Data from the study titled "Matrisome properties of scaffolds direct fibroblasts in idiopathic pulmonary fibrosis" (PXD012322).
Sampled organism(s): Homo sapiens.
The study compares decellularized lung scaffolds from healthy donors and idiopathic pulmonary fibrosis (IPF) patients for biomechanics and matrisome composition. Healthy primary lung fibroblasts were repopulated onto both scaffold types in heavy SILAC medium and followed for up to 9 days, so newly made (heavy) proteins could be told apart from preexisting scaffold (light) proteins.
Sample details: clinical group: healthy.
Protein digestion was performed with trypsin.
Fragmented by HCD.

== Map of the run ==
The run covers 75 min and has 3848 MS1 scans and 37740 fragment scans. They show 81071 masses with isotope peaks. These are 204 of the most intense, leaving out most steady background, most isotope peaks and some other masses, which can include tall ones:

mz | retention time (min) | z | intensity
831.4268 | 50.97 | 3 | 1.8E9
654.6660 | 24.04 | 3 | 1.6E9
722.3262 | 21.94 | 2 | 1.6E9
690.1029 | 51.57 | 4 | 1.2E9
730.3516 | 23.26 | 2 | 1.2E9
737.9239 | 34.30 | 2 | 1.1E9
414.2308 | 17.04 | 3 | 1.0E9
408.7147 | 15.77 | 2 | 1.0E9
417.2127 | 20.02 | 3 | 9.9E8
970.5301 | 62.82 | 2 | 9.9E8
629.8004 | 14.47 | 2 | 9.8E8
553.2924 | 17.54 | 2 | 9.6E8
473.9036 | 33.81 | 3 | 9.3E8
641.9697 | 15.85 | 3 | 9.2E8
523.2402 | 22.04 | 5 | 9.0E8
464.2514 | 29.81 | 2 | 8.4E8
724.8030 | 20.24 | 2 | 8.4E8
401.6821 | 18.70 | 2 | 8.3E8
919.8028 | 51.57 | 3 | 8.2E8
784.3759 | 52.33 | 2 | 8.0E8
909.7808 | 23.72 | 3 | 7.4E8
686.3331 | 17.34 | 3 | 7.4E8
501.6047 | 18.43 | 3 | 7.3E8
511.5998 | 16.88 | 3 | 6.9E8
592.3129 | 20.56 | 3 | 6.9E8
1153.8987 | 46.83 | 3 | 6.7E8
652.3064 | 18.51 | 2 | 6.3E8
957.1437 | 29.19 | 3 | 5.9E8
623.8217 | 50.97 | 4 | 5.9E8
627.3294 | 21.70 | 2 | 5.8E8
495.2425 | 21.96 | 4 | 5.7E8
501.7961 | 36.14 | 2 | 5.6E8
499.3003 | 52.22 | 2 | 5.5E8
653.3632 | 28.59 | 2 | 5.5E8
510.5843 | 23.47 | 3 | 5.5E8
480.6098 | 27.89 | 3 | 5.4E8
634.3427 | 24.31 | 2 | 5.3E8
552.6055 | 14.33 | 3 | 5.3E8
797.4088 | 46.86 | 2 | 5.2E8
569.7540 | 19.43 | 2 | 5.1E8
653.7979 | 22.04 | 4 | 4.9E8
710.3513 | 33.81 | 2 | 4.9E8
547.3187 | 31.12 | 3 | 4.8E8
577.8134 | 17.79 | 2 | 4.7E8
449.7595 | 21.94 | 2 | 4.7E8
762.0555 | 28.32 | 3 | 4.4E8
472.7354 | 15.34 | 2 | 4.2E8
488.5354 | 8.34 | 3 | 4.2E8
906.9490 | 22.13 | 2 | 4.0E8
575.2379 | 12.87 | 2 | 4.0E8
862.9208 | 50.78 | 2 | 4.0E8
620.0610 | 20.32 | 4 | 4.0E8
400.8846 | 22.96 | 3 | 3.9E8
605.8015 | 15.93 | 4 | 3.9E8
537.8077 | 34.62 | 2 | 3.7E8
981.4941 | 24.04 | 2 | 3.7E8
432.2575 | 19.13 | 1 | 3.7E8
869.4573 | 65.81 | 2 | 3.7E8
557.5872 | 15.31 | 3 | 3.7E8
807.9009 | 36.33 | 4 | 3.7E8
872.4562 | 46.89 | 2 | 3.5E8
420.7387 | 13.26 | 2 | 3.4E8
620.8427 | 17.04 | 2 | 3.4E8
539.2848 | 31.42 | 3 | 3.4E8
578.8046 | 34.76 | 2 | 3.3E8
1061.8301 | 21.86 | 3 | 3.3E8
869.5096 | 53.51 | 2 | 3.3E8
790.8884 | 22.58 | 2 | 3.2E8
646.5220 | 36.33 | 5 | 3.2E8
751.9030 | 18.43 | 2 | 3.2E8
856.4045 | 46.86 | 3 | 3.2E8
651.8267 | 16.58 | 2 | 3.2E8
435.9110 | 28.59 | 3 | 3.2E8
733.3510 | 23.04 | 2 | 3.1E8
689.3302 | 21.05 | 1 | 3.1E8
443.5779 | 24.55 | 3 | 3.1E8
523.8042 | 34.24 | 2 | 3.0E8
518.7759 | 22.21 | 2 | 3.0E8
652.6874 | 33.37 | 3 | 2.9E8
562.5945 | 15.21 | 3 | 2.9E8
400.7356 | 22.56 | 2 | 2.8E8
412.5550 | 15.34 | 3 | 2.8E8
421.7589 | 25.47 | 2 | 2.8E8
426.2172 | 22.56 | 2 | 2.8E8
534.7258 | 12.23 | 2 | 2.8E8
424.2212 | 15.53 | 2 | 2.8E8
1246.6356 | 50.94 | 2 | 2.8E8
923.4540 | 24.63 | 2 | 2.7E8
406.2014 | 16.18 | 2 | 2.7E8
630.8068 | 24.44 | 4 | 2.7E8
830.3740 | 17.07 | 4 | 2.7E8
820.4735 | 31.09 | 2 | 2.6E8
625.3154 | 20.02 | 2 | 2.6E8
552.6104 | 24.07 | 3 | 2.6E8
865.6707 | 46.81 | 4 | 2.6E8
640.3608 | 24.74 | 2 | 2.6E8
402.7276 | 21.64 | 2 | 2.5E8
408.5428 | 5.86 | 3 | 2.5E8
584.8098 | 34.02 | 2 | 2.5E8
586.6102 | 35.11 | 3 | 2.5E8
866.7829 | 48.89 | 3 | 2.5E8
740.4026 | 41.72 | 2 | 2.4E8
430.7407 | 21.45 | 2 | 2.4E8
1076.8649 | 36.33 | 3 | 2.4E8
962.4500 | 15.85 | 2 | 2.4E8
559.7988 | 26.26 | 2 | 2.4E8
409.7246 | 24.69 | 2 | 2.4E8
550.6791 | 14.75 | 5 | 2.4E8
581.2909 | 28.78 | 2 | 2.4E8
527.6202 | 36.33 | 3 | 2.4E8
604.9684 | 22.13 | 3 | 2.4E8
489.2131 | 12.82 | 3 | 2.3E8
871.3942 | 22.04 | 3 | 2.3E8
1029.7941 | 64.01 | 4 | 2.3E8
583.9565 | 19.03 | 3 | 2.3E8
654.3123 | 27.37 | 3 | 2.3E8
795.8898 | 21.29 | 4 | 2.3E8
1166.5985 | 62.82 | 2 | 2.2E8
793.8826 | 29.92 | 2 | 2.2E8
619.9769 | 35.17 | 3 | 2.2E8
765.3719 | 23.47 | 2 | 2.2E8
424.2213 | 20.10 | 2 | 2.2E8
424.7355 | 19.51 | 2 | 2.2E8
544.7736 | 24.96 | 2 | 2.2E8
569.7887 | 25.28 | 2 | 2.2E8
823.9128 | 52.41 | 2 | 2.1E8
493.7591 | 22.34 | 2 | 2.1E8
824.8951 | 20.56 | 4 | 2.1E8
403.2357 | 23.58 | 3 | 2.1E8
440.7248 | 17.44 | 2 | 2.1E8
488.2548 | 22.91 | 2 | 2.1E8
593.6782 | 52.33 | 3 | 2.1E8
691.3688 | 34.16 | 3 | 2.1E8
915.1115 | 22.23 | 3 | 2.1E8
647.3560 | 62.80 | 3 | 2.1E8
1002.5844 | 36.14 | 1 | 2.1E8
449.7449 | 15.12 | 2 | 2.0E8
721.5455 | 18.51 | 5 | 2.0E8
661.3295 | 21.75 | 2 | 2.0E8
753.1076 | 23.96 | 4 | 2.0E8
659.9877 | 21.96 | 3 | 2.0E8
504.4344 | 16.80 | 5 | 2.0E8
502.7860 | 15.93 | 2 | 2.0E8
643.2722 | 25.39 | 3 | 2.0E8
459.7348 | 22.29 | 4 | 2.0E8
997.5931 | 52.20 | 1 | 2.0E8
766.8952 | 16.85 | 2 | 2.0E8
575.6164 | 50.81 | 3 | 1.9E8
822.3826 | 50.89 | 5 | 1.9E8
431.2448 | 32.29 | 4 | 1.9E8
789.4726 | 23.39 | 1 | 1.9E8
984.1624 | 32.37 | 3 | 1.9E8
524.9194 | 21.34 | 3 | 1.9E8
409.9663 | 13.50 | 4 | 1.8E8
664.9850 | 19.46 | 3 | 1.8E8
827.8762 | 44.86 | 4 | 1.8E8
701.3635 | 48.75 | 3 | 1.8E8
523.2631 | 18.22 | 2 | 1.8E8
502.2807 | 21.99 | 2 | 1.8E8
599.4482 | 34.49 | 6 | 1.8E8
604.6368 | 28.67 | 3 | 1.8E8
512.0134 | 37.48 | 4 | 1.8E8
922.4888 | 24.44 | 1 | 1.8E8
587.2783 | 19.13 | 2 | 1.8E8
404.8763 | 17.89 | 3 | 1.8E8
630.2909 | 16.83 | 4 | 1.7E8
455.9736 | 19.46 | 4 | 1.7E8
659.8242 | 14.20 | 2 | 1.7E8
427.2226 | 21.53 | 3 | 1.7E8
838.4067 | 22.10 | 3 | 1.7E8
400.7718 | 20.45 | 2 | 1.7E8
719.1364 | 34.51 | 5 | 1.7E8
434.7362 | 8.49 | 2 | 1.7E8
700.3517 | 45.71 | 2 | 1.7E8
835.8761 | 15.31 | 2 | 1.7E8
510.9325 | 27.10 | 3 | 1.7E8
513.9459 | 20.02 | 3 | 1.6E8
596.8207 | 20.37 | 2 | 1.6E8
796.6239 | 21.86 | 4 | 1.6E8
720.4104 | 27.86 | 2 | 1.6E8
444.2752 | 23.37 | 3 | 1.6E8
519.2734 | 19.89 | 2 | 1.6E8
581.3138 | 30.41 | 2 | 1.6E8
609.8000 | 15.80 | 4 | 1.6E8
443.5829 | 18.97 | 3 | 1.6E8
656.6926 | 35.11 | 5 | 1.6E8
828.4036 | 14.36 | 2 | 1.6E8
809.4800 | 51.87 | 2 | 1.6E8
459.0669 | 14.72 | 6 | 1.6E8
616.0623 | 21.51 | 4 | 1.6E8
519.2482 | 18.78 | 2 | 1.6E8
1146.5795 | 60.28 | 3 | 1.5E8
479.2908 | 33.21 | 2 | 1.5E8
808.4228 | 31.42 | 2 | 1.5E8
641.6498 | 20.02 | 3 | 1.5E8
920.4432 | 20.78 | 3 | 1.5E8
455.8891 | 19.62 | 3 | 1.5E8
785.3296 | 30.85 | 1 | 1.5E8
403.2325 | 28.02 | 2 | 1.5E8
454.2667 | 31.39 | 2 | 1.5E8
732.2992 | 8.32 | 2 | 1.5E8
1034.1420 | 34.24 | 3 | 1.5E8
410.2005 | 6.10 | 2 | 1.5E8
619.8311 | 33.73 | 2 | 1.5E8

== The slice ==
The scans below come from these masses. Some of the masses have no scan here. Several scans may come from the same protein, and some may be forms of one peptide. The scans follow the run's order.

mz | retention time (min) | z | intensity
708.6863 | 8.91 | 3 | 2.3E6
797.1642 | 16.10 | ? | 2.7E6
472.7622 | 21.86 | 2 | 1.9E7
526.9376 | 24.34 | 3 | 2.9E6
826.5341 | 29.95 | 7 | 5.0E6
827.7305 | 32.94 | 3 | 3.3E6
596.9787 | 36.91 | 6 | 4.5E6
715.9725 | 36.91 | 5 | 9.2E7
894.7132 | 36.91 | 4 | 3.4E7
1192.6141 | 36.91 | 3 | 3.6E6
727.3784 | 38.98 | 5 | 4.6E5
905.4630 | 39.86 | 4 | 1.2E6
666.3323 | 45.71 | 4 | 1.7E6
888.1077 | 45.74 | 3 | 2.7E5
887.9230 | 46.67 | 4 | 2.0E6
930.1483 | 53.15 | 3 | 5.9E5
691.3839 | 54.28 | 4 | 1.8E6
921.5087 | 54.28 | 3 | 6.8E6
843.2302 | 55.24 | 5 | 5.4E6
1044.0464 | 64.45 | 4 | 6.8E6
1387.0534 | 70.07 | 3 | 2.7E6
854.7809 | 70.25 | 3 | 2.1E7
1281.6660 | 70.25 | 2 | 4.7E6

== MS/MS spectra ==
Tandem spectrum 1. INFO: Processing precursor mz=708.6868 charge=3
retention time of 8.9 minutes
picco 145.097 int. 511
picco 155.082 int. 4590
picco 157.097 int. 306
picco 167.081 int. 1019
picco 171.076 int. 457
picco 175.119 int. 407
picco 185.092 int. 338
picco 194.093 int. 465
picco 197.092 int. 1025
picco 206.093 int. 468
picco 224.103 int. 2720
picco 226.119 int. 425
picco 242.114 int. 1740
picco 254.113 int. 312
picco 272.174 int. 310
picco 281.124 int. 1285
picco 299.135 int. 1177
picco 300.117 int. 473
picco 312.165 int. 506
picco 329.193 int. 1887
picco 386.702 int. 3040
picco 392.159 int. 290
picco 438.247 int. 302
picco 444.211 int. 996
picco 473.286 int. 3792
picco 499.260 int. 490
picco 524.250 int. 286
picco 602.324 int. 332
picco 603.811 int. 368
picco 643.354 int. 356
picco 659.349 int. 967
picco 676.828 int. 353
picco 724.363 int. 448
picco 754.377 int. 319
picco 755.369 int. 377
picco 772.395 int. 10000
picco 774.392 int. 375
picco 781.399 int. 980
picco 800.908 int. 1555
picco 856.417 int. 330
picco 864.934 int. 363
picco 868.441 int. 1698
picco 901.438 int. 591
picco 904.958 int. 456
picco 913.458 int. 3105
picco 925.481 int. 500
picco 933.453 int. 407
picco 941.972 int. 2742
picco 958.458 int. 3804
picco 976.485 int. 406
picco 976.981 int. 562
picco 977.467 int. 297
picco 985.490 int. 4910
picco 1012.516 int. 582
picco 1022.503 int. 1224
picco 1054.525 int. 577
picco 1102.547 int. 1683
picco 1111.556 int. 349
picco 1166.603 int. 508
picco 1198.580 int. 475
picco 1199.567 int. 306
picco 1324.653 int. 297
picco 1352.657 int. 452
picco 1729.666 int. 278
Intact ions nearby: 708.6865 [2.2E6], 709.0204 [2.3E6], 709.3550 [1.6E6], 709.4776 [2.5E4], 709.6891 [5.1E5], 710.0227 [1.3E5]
Peak identities: 155.08: b2, 175.12: y1, 224.10: b3-H2O, 242.11: b3, 444.21: int(IDQS), 659.35: y5, 856.42: y15-NH3++, 864.93: y15++, 933.45: y17-NH3++, 941.97: y17++, 976.49: y18-H2O++, 976.98: y18-NH3++, 985.49: y18++, 1022.50: b11, 1102.55: y9, 1352.66: b14
Match: GPSPGSPTLDIDQSIEQLNR (long shot, 30%)
From: Tensin-3 (TNS3, Q68CZ2), if the peptide is right

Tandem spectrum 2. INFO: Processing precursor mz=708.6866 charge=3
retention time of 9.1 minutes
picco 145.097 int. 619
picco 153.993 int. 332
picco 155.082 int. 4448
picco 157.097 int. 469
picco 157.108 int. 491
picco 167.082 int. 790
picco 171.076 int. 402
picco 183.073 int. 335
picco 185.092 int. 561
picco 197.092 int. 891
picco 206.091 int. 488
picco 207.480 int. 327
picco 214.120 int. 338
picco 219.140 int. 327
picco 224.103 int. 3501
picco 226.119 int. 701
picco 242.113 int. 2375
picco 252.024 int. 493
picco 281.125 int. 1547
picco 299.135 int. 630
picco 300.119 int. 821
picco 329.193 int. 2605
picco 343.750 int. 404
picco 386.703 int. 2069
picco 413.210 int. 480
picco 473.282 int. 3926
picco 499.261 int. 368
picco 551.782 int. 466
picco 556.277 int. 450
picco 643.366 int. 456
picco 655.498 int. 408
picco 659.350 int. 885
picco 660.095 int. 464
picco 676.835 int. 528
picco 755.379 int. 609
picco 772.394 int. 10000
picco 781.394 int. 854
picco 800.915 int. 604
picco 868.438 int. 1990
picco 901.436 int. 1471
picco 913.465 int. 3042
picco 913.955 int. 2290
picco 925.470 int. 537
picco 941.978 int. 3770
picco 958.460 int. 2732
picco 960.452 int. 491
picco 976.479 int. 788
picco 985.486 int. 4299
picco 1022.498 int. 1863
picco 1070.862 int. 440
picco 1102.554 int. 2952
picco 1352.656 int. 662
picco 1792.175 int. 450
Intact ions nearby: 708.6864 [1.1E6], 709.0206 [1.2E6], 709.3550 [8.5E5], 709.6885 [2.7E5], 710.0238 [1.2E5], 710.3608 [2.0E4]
Peak identities: no assignments
Match: no peptide assigned

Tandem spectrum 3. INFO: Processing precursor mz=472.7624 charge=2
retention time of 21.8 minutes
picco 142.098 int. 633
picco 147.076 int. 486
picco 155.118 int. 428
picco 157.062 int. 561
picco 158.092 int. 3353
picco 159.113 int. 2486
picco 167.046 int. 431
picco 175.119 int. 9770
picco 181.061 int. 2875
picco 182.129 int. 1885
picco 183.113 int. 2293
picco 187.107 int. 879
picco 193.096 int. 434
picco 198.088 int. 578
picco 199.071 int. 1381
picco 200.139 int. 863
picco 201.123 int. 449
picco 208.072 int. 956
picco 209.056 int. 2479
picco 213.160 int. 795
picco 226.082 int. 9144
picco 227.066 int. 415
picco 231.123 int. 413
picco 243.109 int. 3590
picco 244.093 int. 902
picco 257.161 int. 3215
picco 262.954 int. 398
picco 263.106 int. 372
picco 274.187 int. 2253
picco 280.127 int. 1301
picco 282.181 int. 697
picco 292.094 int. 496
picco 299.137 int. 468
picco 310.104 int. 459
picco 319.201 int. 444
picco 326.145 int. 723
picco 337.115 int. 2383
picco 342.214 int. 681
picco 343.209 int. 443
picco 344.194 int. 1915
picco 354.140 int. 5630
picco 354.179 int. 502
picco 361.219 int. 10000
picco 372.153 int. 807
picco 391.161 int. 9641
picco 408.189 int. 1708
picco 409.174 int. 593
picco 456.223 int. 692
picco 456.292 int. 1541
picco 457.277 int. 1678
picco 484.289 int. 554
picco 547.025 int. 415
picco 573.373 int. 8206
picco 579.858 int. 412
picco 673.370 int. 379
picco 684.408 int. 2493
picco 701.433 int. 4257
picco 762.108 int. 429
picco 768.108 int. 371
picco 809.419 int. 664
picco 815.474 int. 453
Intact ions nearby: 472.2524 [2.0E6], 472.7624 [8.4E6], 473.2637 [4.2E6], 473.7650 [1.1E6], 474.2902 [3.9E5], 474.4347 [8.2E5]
Peak identities: 158.09: y1-NH3, 159.11: int(SV-CO), 175.12: y1, 183.11: int(LS-H2O), 187.11: int(SV), 201.12: int(LS), 213.16: int(VL), 226.08: b2-H2O, 227.07: b2-NH3, 243.11: int(NQ), 244.09: b2, 257.16: y2-NH3, 274.19: y2, 342.21: y6-H2O++, 343.21: y3-H2O, 344.19: y3-NH3, 354.14: b3-H2O, 361.22: y3, 372.15: b3, 456.29: y4-H2O, 457.28: y4-NH3, 573.37: y5, 684.41: y6-NH3, 701.43: y6, 815.47: y7
Match: ENQVLSVR (near certain, 99%)
From: Bone marrow stromal antigen 2 (BST2, Q10589)

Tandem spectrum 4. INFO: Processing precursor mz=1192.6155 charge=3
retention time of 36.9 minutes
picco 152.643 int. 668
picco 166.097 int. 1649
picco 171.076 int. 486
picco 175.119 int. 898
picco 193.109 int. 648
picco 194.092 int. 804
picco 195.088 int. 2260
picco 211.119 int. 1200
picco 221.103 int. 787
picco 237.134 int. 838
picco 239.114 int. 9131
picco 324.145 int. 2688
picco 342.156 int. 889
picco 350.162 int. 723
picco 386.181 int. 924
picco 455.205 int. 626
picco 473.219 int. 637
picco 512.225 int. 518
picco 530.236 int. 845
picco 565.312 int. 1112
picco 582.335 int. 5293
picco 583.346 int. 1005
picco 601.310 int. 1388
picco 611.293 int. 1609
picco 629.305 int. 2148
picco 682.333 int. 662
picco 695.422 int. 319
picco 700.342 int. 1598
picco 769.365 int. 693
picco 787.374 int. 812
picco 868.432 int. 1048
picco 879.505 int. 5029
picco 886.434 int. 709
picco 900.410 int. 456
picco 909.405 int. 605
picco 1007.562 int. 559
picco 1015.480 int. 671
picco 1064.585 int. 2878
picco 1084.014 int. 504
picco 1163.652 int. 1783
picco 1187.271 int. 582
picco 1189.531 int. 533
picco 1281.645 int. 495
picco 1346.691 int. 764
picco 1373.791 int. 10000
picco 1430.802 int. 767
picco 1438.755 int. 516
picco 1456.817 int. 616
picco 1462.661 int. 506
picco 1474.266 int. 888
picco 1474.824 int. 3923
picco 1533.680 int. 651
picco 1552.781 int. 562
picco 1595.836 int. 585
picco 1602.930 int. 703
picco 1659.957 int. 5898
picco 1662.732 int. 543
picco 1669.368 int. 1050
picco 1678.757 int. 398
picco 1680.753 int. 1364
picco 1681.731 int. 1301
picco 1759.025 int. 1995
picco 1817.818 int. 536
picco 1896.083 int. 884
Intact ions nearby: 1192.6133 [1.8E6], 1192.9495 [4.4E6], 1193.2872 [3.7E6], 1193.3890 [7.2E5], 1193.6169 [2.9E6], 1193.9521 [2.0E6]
Peak identities: 175.12: y1, 211.12: a2, 221.10: b2-H2O, 237.13: int(HV), 239.11: b2, 386.18: b3, 455.21: b4-H2O, 473.22: b4, 512.23: b5-H2O, 530.24: b5, 565.31: y6-NH3, 582.34: y6, 601.31: a6, 611.29: b6-H2O, 629.31: b6, 682.33: b7-H2O, 695.42: y7, 700.34: b7, 769.37: b8-H2O, 787.37: b8, 868.43: b9-H2O, 879.51: y9, 886.43: b9, 900.41: b18-H2O++, 909.41: b18++, 1007.56: y10, 1015.48: b10, 1064.59: y11, 1163.65: y12, 1373.79: y14, 1438.76: y29++, 1456.82: y15-H2O, 1474.27: y30++, 1474.82: y15, 1533.68: b16, 1595.84: y33++, 1602.93: y16, 1659.96: y17, 1662.73: b17-H2O, 1669.37: y34++, 1680.75: b17, 1759.03: y18, 1817.82: b18, 1896.08: y19
Match: HTFSGVASVESSSGEAFHVGKTPIVGQPSIPGGPVR (near certain, 99%)
From: Alpha-2-HS-glycoprotein (AHSG, P12763, Bos taurus), a common contaminant

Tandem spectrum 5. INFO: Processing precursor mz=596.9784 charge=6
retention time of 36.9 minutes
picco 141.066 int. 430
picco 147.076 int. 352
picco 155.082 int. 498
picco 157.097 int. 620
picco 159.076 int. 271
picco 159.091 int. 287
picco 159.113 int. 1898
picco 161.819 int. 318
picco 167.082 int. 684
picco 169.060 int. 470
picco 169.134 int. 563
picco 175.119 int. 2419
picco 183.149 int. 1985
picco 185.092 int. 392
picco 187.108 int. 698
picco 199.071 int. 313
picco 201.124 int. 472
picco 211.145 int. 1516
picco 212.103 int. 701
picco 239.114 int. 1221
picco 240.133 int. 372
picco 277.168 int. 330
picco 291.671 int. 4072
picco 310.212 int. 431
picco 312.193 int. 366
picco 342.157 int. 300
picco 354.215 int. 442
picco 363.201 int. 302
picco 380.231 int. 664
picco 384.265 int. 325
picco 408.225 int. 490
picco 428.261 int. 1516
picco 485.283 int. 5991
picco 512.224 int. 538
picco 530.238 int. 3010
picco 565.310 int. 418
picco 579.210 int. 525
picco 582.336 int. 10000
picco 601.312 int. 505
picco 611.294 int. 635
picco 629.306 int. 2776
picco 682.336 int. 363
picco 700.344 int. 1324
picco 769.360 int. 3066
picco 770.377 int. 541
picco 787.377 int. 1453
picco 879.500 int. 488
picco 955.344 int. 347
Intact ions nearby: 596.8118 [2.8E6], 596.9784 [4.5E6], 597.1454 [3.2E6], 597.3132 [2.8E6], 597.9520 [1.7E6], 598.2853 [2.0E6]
Peak identities: 141.07: int(AS-H2O), 155.08: int(PG), 157.10: int(GV), 159.08: int(AS), 159.11: int(SV-CO), 167.08: int(PS-H2O), 175.12: y1, 183.15: int(PI-CO), 185.09: int(PS), 187.11: int(SV), 201.12: int(SI), 211.15: int(PI), 212.10: int(PGG), 239.11: b2, 291.67: y6++, 310.21: int(PIV), 312.19: int(TPI), 354.22: y3-NH3, 408.23: int(PGGPV), 428.26: y4, 485.28: y5, 512.22: b5-H2O, 530.24: b5, 565.31: y6-NH3, 582.34: y6, 601.31: a6, 611.29: b6-H2O, 629.31: b6, 682.34: b7-H2O, 700.34: b7, 769.36: b8-H2O, 787.38: b8, 879.50: y9
Match: HTFSGVASVESSSGEAFHVGKTPIVGQPSIPGGPVR isolated at M+1 (very likely, 90%)
From: Alpha-2-HS-glycoprotein (AHSG, P12763, Bos taurus), a common contaminant

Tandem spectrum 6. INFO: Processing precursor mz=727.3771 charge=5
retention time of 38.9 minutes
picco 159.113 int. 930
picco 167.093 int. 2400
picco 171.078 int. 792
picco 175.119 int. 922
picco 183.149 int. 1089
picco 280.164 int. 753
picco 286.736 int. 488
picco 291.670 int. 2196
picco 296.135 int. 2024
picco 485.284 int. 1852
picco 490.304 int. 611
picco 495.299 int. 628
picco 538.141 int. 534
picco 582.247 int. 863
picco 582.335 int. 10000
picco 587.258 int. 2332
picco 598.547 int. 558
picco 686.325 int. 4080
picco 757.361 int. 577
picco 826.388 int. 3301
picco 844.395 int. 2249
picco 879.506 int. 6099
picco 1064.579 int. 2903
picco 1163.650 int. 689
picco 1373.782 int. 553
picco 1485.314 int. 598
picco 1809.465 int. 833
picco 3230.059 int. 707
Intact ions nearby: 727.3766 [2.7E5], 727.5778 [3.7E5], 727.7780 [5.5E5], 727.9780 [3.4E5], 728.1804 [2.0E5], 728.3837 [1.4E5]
Peak identities: 167.09: a1, 175.12: y1, 291.67: y6++, 296.14: b2, 485.28: y5, 582.34: y6, 587.26: b5, 686.33: b6, 757.36: b7, 826.39: b8-H2O, 844.40: b8, 879.51: y9, 1064.58: y11, 1163.65: y12, 1373.78: y14
Match: [+57.0215]-HTFSGVASVESSSGEAFHVGKTPIVGQPSIPGGPVR (toss-up, 40%)
From: Alpha-2-HS-glycoprotein (AHSG, P12763, Bos taurus), a common contaminant, if the peptide is right

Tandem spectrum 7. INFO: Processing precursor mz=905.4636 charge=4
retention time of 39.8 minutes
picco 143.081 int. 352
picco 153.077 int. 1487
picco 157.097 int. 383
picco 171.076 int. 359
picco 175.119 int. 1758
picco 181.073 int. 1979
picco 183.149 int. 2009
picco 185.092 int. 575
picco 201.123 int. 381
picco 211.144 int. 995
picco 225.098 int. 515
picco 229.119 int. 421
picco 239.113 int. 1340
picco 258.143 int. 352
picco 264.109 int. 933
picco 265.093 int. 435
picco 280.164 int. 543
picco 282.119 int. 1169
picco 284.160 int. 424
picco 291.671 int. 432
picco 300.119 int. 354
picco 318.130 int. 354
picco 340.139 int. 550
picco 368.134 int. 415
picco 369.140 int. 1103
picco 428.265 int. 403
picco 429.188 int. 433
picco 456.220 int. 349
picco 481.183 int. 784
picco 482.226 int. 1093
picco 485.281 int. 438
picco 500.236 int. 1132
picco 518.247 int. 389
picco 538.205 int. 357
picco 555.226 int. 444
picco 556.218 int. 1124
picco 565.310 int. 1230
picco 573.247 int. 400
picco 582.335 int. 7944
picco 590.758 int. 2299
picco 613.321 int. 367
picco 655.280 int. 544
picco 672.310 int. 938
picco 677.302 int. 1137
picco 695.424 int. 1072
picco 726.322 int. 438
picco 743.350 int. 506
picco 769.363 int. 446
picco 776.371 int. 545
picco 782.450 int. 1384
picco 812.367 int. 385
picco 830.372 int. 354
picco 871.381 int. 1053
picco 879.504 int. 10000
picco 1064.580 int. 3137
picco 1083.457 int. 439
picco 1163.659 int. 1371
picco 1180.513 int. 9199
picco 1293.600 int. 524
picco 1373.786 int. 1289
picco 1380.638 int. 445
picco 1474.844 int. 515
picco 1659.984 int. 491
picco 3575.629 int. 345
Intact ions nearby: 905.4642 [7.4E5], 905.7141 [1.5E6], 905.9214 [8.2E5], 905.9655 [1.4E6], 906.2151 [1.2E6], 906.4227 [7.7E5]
Against scan 4, this peptide measures about 43.00 Da heavier. Recurring here: that scan's y6, y7, y9, y11, y12, y14, y15 and y17. Shifted by that mass: that scan's b2 to 282.12, b3 to 429.19, b5 to 573.25, b6 to 672.31, b7 to 743.35.
Peak identities: 153.08: a1, 157.10: int(GV), 175.12: y1, 181.07: b1, 183.15: int(PI-CO), 185.09: int(PS), 201.12: int(SI), 211.14: int(PI), 229.12: int(VE), 258.14: int(VAS), 264.11: b2-H2O, 282.12: b2, 291.67: y6++, 428.27: y4, 429.19: b3, 456.22: b9-H2O++, 485.28: y5, 555.23: b5-H2O, 565.31: y6-NH3, 573.25: b5, 582.34: y6, 672.31: b6, 695.42: y7, 743.35: b7, 782.45: y8, 812.37: b8-H2O, 830.37: b8, 879.50: y9, 1064.58: y11, 1163.66: y12, 1373.79: y14, 1474.84: y15, 1659.98: y17
Match: [+43.0058]-HTFSGVASVESSSGEAFHVGKTPIVGQPSIPGGPVR (very likely, 90%)
From: Alpha-2-HS-glycoprotein (AHSG, P12763, Bos taurus), a common contaminant

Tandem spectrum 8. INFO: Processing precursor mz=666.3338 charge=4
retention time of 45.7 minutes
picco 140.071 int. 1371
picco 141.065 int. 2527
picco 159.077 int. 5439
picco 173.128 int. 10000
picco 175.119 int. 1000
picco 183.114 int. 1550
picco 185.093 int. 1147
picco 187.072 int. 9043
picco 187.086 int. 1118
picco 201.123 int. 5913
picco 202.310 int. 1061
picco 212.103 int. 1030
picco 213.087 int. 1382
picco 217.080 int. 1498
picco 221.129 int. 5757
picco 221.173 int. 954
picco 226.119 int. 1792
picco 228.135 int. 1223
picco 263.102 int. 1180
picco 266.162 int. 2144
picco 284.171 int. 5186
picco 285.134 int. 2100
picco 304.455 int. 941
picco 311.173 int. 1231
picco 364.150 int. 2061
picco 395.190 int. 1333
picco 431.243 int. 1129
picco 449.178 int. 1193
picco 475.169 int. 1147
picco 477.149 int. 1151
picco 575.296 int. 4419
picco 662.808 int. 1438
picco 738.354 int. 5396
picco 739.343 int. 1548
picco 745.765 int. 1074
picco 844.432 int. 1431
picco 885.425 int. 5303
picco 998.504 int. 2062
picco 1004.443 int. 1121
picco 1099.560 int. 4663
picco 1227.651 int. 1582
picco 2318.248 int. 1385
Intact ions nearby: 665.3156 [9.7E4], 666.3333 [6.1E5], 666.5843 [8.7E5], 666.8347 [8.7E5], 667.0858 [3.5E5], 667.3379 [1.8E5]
Peak identities: 159.08: a2, 173.13: int(TV-CO), 183.11: int(TV-H2O), 187.07: b2, 201.12: int(TV), 217.08: int(DT), 228.14: int(VQ), 263.10: int(FD), 266.16: y2-H2O, 284.17: y2, 285.13: int(FH), 364.15: int(TFD), 431.24: y3, 475.17: int(DTEE), 575.30: y5, 738.35: y6, 844.43: b8-H2O, 885.43: y7, 998.50: y8, 1099.56: y9, 1227.65: y10
Match: GEVQTVTFDTEEVKTLFYGSFHK (very likely, 90%)
From: Collagen alpha-1(XII) chain (COL12A1, Q99715)

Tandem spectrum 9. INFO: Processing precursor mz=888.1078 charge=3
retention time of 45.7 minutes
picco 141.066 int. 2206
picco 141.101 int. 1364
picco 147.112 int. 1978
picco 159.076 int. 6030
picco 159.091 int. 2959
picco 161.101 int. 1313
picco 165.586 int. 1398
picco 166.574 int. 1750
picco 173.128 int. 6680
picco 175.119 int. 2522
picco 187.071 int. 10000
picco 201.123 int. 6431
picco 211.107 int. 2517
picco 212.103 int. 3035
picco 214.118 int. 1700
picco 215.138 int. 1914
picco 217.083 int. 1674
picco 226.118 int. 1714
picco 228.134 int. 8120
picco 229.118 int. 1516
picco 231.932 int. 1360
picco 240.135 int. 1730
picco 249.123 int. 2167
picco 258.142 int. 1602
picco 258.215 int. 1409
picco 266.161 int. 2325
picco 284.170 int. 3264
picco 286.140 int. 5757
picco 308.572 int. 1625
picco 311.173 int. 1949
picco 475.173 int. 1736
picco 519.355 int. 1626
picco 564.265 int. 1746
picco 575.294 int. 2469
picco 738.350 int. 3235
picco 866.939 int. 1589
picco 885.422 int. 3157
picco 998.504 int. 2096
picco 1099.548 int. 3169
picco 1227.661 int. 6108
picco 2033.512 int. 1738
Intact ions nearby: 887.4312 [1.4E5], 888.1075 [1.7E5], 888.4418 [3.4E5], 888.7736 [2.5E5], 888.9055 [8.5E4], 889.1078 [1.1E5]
Same neutral mass as scan 8, in a different charge state and at about the same time. The peaks in common include scan 8's b2, y2, y5, y6, y7, y8, y9 and y10.
Peak identities: 147.11: y1, 159.08: a2, 173.13: int(TV-CO), 187.07: b2, 201.12: int(TV), 211.11: int(EV-H2O), 215.14: int(TL), 217.08: int(DT), 228.13: int(VQ), 229.12: int(EV), 249.12: int(TF), 258.14: a3, 266.16: y2-H2O, 284.17: y2, 286.14: b3, 575.29: y5, 738.35: y6, 885.42: y7, 998.50: y8, 1099.55: y9, 1227.66: y10
Match: GEVQTVTFDTEEVKTLFYGSFHK (very likely, 90%)
From: Collagen alpha-1(XII) chain (COL12A1, Q99715)

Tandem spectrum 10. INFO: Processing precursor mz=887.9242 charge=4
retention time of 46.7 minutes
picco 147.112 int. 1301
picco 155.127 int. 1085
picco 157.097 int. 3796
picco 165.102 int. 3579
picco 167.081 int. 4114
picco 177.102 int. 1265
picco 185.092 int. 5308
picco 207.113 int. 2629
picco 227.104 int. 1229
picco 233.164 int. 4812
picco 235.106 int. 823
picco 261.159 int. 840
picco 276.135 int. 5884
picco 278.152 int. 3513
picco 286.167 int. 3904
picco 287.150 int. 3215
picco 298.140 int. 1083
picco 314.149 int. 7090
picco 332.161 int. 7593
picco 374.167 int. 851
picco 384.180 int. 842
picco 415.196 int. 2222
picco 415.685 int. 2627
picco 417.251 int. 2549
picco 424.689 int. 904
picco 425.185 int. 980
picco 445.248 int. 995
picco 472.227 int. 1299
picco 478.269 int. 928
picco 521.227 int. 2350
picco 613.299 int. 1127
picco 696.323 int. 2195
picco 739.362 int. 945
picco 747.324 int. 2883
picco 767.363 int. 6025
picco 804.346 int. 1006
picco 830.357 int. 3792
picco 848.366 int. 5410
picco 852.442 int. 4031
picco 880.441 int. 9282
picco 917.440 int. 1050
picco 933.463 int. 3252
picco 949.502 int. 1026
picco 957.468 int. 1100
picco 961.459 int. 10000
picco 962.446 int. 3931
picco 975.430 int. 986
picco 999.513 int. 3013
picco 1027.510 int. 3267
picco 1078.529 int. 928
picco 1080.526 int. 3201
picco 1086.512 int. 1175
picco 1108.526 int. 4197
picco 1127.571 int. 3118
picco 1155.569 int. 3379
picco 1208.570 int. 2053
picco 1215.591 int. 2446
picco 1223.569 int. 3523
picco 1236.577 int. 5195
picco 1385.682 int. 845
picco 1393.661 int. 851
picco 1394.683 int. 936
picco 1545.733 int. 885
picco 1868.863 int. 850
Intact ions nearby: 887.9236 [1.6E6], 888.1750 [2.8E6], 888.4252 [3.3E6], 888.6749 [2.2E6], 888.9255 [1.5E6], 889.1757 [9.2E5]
Peak identities: 147.11: y1, 177.10: a1, 278.15: y2, 314.15: int(PSF-H2O), 332.16: int(PSF), 374.17: b5++, 415.69: b6-H2O++, 424.69: b6++, 472.23: b7-H2O++, 478.27: y4, 521.23: b3, 747.32: b5, 767.36: y14-H2O++, 830.36: b6-H2O, 848.37: b6, 933.46: a7, 957.47: y8, 961.46: b7, 1080.53: a8, 1086.51: y9, 1108.53: b8, 1223.57: y10, 1236.58: b9, 1393.66: y12, 1868.86: b15
Match: [+57.0215]-FRC[+57.0215]PETLFQPSFIGMESAGIHETTYNSIMK (likely, 75%)
From: Actin, aortic smooth muscle (ACTA2, P62736) (or a close relative), if the peptide is right

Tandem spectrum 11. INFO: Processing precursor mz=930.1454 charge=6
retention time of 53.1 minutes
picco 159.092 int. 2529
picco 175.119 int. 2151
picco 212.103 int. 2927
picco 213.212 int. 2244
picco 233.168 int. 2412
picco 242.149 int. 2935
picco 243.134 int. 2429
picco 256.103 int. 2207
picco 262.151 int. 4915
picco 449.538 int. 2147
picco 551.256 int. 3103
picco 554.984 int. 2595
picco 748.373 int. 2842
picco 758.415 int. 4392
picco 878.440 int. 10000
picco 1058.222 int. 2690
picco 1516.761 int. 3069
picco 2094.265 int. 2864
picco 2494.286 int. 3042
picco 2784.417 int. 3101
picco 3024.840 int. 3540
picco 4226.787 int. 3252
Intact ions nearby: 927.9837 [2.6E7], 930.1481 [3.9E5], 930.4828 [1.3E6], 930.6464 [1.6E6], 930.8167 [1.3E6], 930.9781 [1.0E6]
Peak identities: no assignments
Match: not identified

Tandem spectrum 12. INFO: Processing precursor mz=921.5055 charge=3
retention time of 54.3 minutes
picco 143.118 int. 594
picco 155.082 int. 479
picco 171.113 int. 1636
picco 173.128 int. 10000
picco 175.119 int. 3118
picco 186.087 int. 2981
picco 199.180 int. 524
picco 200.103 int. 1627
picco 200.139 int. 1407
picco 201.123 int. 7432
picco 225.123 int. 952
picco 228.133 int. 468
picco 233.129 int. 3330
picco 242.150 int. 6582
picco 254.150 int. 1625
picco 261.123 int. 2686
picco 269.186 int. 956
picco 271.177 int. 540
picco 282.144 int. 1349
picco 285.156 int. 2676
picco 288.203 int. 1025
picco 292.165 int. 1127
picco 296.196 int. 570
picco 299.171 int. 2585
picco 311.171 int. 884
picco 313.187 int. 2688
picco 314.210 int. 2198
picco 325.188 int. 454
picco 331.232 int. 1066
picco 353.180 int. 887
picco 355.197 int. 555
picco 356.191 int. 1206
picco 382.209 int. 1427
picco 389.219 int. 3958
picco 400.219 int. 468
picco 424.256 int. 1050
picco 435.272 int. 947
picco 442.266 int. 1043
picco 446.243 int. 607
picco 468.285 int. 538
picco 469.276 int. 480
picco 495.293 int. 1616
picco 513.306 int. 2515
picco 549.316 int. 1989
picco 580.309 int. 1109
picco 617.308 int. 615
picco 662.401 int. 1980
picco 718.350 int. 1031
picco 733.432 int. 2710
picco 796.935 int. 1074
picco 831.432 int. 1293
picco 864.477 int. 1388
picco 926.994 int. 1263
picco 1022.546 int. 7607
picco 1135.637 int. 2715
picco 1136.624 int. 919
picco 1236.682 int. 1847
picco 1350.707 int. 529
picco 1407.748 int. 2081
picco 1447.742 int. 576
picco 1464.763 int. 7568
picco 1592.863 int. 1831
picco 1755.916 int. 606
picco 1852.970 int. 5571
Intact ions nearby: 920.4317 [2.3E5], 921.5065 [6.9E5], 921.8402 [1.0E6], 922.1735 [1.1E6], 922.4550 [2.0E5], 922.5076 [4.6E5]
Peak identities: 143.12: int(AV-CO), 171.11: int(AV), 173.13: a2, 175.12: y1, 186.09: int(AN), 200.10: int(QA), 200.14: int(NL-CO), 201.12: b2, 228.13: int(NL), 233.13: int(PY-CO), 242.15: int(LQ), 261.12: int(PY), 271.18: y2-NH3, 285.16: int(VAN), 288.20: y2, 292.17: int(YK), 296.20: b3-H2O, 299.17: int(QAV), 313.19: int(LQA), 314.21: b3, 325.19: int(NLP), 356.19: int(AVAN), 389.22: int(PYK), 424.26: b4-H2O, 435.27: y3, 442.27: b4, 446.24: int(PYKG), 495.29: b5-H2O, 513.31: b5, 549.32: y4, 617.31: int(PYKGGN), 662.40: y5, 733.43: y6, 796.94: y15++, 864.48: y7, 926.99: y17++, 1022.55: y9, 1135.64: y10, 1236.68: y11, 1350.71: y12, 1407.75: y13, 1447.74: y14-NH3, 1464.76: y14, 1592.86: y15, 1755.92: y16, 1852.97: y17
Match: SLLQAVANLPYKGGNTLTGMALNFIR (near certain, 99%)
From: Collagen alpha-1(XII) chain (COL12A1, Q99715)

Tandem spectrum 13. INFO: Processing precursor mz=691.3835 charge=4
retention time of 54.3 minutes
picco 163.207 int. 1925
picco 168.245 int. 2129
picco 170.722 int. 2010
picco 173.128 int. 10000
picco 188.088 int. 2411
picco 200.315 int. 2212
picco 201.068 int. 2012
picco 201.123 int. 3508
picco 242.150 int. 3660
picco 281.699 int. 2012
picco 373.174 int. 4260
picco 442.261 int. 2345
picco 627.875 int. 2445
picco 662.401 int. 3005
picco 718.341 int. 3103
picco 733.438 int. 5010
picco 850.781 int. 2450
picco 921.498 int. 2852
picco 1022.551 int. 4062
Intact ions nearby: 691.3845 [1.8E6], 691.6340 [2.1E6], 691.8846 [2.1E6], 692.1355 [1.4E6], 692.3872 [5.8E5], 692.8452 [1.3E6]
The same neutral mass as scan 12, at another charge and at about the same time. Shared peaks include that scan's b2, b4, y5, y6 and y9.
Peak identities: 173.13: a2, 201.12: b2, 242.15: int(LQ), 442.26: b4, 662.40: y5, 733.44: y6, 921.50: y8, 1022.55: y9
Match: SLLQAVANLPYKGGNTLTGMALNFIR (toss-up, 60%)
From: Collagen alpha-1(XII) chain (COL12A1, Q99715), if the peptide is right

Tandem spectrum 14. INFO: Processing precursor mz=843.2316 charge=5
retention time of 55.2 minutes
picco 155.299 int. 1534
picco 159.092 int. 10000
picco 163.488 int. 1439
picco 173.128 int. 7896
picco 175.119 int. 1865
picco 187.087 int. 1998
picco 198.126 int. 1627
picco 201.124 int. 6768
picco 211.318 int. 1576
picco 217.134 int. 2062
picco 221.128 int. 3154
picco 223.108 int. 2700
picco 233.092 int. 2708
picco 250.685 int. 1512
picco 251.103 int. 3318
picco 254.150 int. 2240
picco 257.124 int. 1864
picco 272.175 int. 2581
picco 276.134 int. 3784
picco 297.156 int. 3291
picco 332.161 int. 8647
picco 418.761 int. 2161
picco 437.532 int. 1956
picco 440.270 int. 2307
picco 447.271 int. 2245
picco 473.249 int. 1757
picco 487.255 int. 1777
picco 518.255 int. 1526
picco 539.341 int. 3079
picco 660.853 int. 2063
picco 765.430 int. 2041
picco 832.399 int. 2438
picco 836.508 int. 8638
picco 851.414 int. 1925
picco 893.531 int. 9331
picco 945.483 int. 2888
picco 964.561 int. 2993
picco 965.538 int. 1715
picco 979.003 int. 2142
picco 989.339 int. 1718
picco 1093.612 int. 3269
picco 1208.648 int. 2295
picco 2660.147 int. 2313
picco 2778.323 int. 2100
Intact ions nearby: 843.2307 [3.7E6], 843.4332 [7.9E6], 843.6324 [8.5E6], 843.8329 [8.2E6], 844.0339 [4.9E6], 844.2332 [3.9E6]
Peak identities: 159.09: imm. W, 173.13: int(SI-CO), 201.12: int(SI), 223.11: a2, 233.09: b2-H2O, 251.10: b2, 257.12: int(QQ), 276.13: int(FQ), 332.16: b3-H2O, 418.76: y7++, 440.27: y3, 447.27: y8++, 539.34: y4, 832.40: b8-H2O, 836.51: y7, 893.53: y8, 945.48: b9-H2O, 964.56: y9, 979.00: y17++, 1093.61: y10, 1208.65: y11, 2778.32: y23
Match: YSVWIGGSILASLSTFQQMWISKQEYDEAGPSIVHRK (very likely, 90%)
From: Actin, aortic smooth muscle (ACTA2, P62736) (or a close relative)

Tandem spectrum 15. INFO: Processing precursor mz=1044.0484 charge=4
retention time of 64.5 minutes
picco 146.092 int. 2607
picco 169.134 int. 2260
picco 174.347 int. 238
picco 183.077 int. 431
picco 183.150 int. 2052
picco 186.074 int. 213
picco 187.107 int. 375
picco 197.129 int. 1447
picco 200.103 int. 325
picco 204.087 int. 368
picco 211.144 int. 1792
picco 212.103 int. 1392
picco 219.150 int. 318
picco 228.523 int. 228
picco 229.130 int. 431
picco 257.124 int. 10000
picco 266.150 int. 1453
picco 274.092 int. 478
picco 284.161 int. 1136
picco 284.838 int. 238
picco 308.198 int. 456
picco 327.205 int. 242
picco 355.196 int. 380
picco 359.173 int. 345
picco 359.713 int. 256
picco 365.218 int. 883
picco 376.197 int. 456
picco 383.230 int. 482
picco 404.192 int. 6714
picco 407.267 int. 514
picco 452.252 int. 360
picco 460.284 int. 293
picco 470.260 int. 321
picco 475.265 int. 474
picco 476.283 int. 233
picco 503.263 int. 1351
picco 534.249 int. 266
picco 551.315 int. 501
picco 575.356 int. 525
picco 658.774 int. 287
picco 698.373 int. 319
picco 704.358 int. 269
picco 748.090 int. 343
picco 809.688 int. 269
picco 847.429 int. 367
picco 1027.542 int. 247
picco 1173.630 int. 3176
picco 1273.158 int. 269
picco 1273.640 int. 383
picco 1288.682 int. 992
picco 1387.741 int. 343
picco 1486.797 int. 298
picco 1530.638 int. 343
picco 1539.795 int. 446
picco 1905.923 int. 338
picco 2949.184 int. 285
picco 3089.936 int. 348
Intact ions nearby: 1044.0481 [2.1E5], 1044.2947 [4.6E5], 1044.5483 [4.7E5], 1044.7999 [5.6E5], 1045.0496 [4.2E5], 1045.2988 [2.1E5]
Peak identities: 169.13: int(VP-CO), 183.15: int(PL-CO), 187.11: int(VS), 197.13: int(VP), 211.14: int(PL), 229.13: a2, 257.12: b2, 266.15: int(PVS-H2O), 284.16: int(PVS), 308.20: int(PLP), 327.21: int(PTK), 376.20: a3, 383.23: int(PVSV), 404.19: b3, 407.27: int(VPLP), 460.28: y4, 470.26: int(PVSVS), 475.27: a4, 503.26: b4, 847.43: y7, 1173.63: y10, 1273.16: y23++, 1387.74: y12, 1486.80: y13, 1539.80: y28++
Match: [+57.0215]-AQFVPLPVSVSVEFAVAATDC[+57.0215]IAKEVVDPTKC[+57.0215]NLLAEK (toss-up, 40%)
From: Alpha-2-HS-glycoprotein (AHSG, P12763, Bos taurus), a common contaminant, if the peptide is right

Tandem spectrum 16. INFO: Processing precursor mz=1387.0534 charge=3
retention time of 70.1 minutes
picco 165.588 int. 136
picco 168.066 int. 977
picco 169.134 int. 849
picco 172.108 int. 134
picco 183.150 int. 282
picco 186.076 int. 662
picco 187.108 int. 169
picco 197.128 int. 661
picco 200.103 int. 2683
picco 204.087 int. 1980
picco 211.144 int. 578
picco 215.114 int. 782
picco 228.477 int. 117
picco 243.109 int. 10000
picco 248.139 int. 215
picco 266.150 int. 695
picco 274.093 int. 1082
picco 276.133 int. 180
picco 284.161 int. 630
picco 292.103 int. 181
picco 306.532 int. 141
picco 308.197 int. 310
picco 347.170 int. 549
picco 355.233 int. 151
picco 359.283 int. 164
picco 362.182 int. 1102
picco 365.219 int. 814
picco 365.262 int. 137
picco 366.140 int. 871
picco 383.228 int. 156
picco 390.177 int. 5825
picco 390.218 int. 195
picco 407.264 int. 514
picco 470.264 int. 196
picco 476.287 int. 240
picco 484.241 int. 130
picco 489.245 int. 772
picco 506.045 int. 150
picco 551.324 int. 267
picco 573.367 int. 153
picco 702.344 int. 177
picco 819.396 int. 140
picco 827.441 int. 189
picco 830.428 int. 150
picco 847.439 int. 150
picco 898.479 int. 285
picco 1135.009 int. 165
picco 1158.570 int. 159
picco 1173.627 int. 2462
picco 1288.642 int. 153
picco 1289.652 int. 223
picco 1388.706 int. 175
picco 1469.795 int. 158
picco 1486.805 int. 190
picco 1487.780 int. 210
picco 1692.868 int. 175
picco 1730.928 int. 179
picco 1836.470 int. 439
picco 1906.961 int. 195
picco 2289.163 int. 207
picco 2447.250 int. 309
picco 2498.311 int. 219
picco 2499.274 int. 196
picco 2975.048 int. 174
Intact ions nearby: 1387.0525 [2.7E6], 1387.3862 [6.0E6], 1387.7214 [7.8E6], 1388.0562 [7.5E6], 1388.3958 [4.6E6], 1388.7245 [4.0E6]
Peak identities: 165.59: y3-NH3++, 169.13: int(VP-CO), 183.15: int(PL-CO), 187.11: int(VS), 197.13: int(VP), 211.14: int(PL), 215.11: a2, 243.11: b2, 248.14: int(QF-CO), 266.15: int(PVS-H2O), 276.13: int(QF), 284.16: int(PVS), 308.20: int(PLP), 362.18: a3, 383.23: int(PVSV), 390.18: b3, 407.26: int(VPLP), 470.26: int(PVSVS), 489.25: b4, 573.37: y5, 847.44: y7, 1173.63: y10, 1288.64: y11, 1289.65: y11 M+1, 1469.80: y13-NH3, 1486.81: y13, 1906.96: b35++
Match: [+43.0058]-AQFVPLPVSVSVEFAVAATDC[+57.0215]IAKEVVDPTKC[+57.0215]NLLAEK (long shot, 35%)
From: Alpha-2-HS-glycoprotein (AHSG, P12763, Bos taurus), a common contaminant, if the peptide is right

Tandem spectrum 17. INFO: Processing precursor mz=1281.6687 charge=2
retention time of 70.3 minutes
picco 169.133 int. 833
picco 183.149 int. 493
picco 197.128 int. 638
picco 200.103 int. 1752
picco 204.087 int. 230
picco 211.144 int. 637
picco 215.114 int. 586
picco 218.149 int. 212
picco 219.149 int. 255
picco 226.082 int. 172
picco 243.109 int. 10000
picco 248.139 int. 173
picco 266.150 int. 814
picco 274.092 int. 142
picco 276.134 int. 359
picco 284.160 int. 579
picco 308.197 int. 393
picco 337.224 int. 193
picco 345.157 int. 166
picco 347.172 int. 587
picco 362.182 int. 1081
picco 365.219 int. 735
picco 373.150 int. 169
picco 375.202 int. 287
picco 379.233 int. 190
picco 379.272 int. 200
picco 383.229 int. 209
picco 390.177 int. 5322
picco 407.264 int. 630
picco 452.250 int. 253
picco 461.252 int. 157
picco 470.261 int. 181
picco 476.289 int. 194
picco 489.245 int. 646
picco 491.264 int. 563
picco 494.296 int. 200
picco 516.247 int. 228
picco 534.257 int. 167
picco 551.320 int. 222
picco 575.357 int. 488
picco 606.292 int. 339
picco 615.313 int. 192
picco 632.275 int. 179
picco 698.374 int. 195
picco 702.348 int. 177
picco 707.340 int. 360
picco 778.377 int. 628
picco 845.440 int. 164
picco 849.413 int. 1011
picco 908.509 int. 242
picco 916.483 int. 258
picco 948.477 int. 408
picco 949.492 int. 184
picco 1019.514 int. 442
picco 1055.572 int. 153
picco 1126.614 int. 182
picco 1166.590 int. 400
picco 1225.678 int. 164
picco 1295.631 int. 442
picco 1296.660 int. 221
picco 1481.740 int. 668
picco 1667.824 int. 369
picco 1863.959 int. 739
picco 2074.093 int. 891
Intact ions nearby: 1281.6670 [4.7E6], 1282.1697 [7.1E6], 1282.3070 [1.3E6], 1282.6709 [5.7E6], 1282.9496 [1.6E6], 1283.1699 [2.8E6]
Peak identities: 169.13: int(VP-CO), 183.15: int(PL-CO), 197.13: int(VP), 211.14: int(PL), 215.11: a2, 218.15: y2, 226.08: b2-NH3, 243.11: b2, 248.14: int(QF-CO), 266.15: int(PVS-H2O), 276.13: int(QF), 284.16: int(PVS), 308.20: int(PLP), 345.16: int(C[+57.0215]IA), 362.18: a3, 373.15: b3-NH3, 375.20: int(QFV), 383.23: int(PVSV), 390.18: b3, 407.26: int(VPLP), 461.25: a4, 470.26: int(PVSVS), 489.25: b4, 491.26: y4, 494.30: int(PLPVS), 606.29: y5, 707.34: y6, 778.38: y7, 849.41: y8, 948.48: y9, 1019.51: y10, 1166.59: y11, 1295.63: y12, 1481.74: y14, 1667.82: y16, 1863.96: y18, 2074.09: y20
Match: [+43.0058]-AQFVPLPVSVSVEFAVAATDC[+57.0215]IAK (very likely, 90%)
From: Alpha-2-HS-glycoprotein (AHSG, P12763, Bos taurus), a common contaminant

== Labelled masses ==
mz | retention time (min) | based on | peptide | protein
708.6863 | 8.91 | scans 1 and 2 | GPSPGSPTLDIDQSIEQLNR (only a guess) | TNS3, if the peptide is right
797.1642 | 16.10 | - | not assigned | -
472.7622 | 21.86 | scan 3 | ENQVLSVR | BST2
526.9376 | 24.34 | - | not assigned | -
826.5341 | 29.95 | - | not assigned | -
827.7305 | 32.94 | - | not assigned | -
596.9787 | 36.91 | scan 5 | HTFSGVASVESSSGEAFHVGKTPIVGQPSIPGGPVR isolated at M+1 | AHSG of Bos taurus, a contaminant
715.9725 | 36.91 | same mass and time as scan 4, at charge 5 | HTFSGVASVESSSGEAFHVGKTPIVGQPSIPGGPVR | AHSG of Bos taurus, a contaminant
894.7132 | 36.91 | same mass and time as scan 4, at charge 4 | HTFSGVASVESSSGEAFHVGKTPIVGQPSIPGGPVR | AHSG of Bos taurus, a contaminant
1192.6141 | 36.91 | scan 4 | HTFSGVASVESSSGEAFHVGKTPIVGQPSIPGGPVR | AHSG of Bos taurus, a contaminant
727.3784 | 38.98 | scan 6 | [+57.0215]-HTFSGVASVESSSGEAFHVGKTPIVGQPSIPGGPVR (only a guess) | AHSG of Bos taurus, a contaminant, if the peptide is right
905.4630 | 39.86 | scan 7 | [+43.0058]-HTFSGVASVESSSGEAFHVGKTPIVGQPSIPGGPVR | AHSG of Bos taurus, a contaminant
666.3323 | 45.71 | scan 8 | GEVQTVTFDTEEVKTLFYGSFHK | COL12A1
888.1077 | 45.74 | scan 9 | GEVQTVTFDTEEVKTLFYGSFHK | COL12A1
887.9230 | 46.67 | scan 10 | [+57.0215]-FRC[+57.0215]PETLFQPSFIGMESAGIHETTYNSIMK (uncertain) | ACTA2 (or a close relative), if the peptide is right
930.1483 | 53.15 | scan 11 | not assigned | -
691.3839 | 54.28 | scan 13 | SLLQAVANLPYKGGNTLTGMALNFIR (uncertain) | COL12A1, if the peptide is right
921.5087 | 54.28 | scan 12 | SLLQAVANLPYKGGNTLTGMALNFIR | COL12A1
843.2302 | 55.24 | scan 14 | YSVWIGGSILASLSTFQQMWISKQEYDEAGPSIVHRK | ACTA2 (or a close relative)
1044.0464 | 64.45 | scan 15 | [+57.0215]-AQFVPLPVSVSVEFAVAATDC[+57.0215]IAKEVVDPTKC[+57.0215]NLLAEK (only a guess) | AHSG of Bos taurus, a contaminant, if the peptide is right
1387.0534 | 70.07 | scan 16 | [+43.0058]-AQFVPLPVSVSVEFAVAATDC[+57.0215]IAKEVVDPTKC[+57.0215]NLLAEK (only a guess) | AHSG of Bos taurus, a contaminant, if the peptide is right
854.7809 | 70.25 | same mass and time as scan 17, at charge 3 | [+43.0058]-AQFVPLPVSVSVEFAVAATDC[+57.0215]IAK | AHSG of Bos taurus, a contaminant
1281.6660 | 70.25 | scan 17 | [+43.0058]-AQFVPLPVSVSVEFAVAATDC[+57.0215]IAK | AHSG of Bos taurus, a contaminant

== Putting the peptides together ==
- Scans 4, 5, 7 and 17: 2 peptides of Alpha-2-HS-glycoprotein (AHSG, P12763, Bos taurus), a common contaminant. These scans cover residues 188-211 and 313-348 of its 359 residues. Scans 6, 15 and 16 may belong here too.
- Scans 8, 9 and 12: 2 peptides of Collagen alpha-1(XII) chain (COL12A1, Q99715). These scans cover residues 1261-1286 and 2628-2650 of its 3063 residues. Scan 13 may belong here too.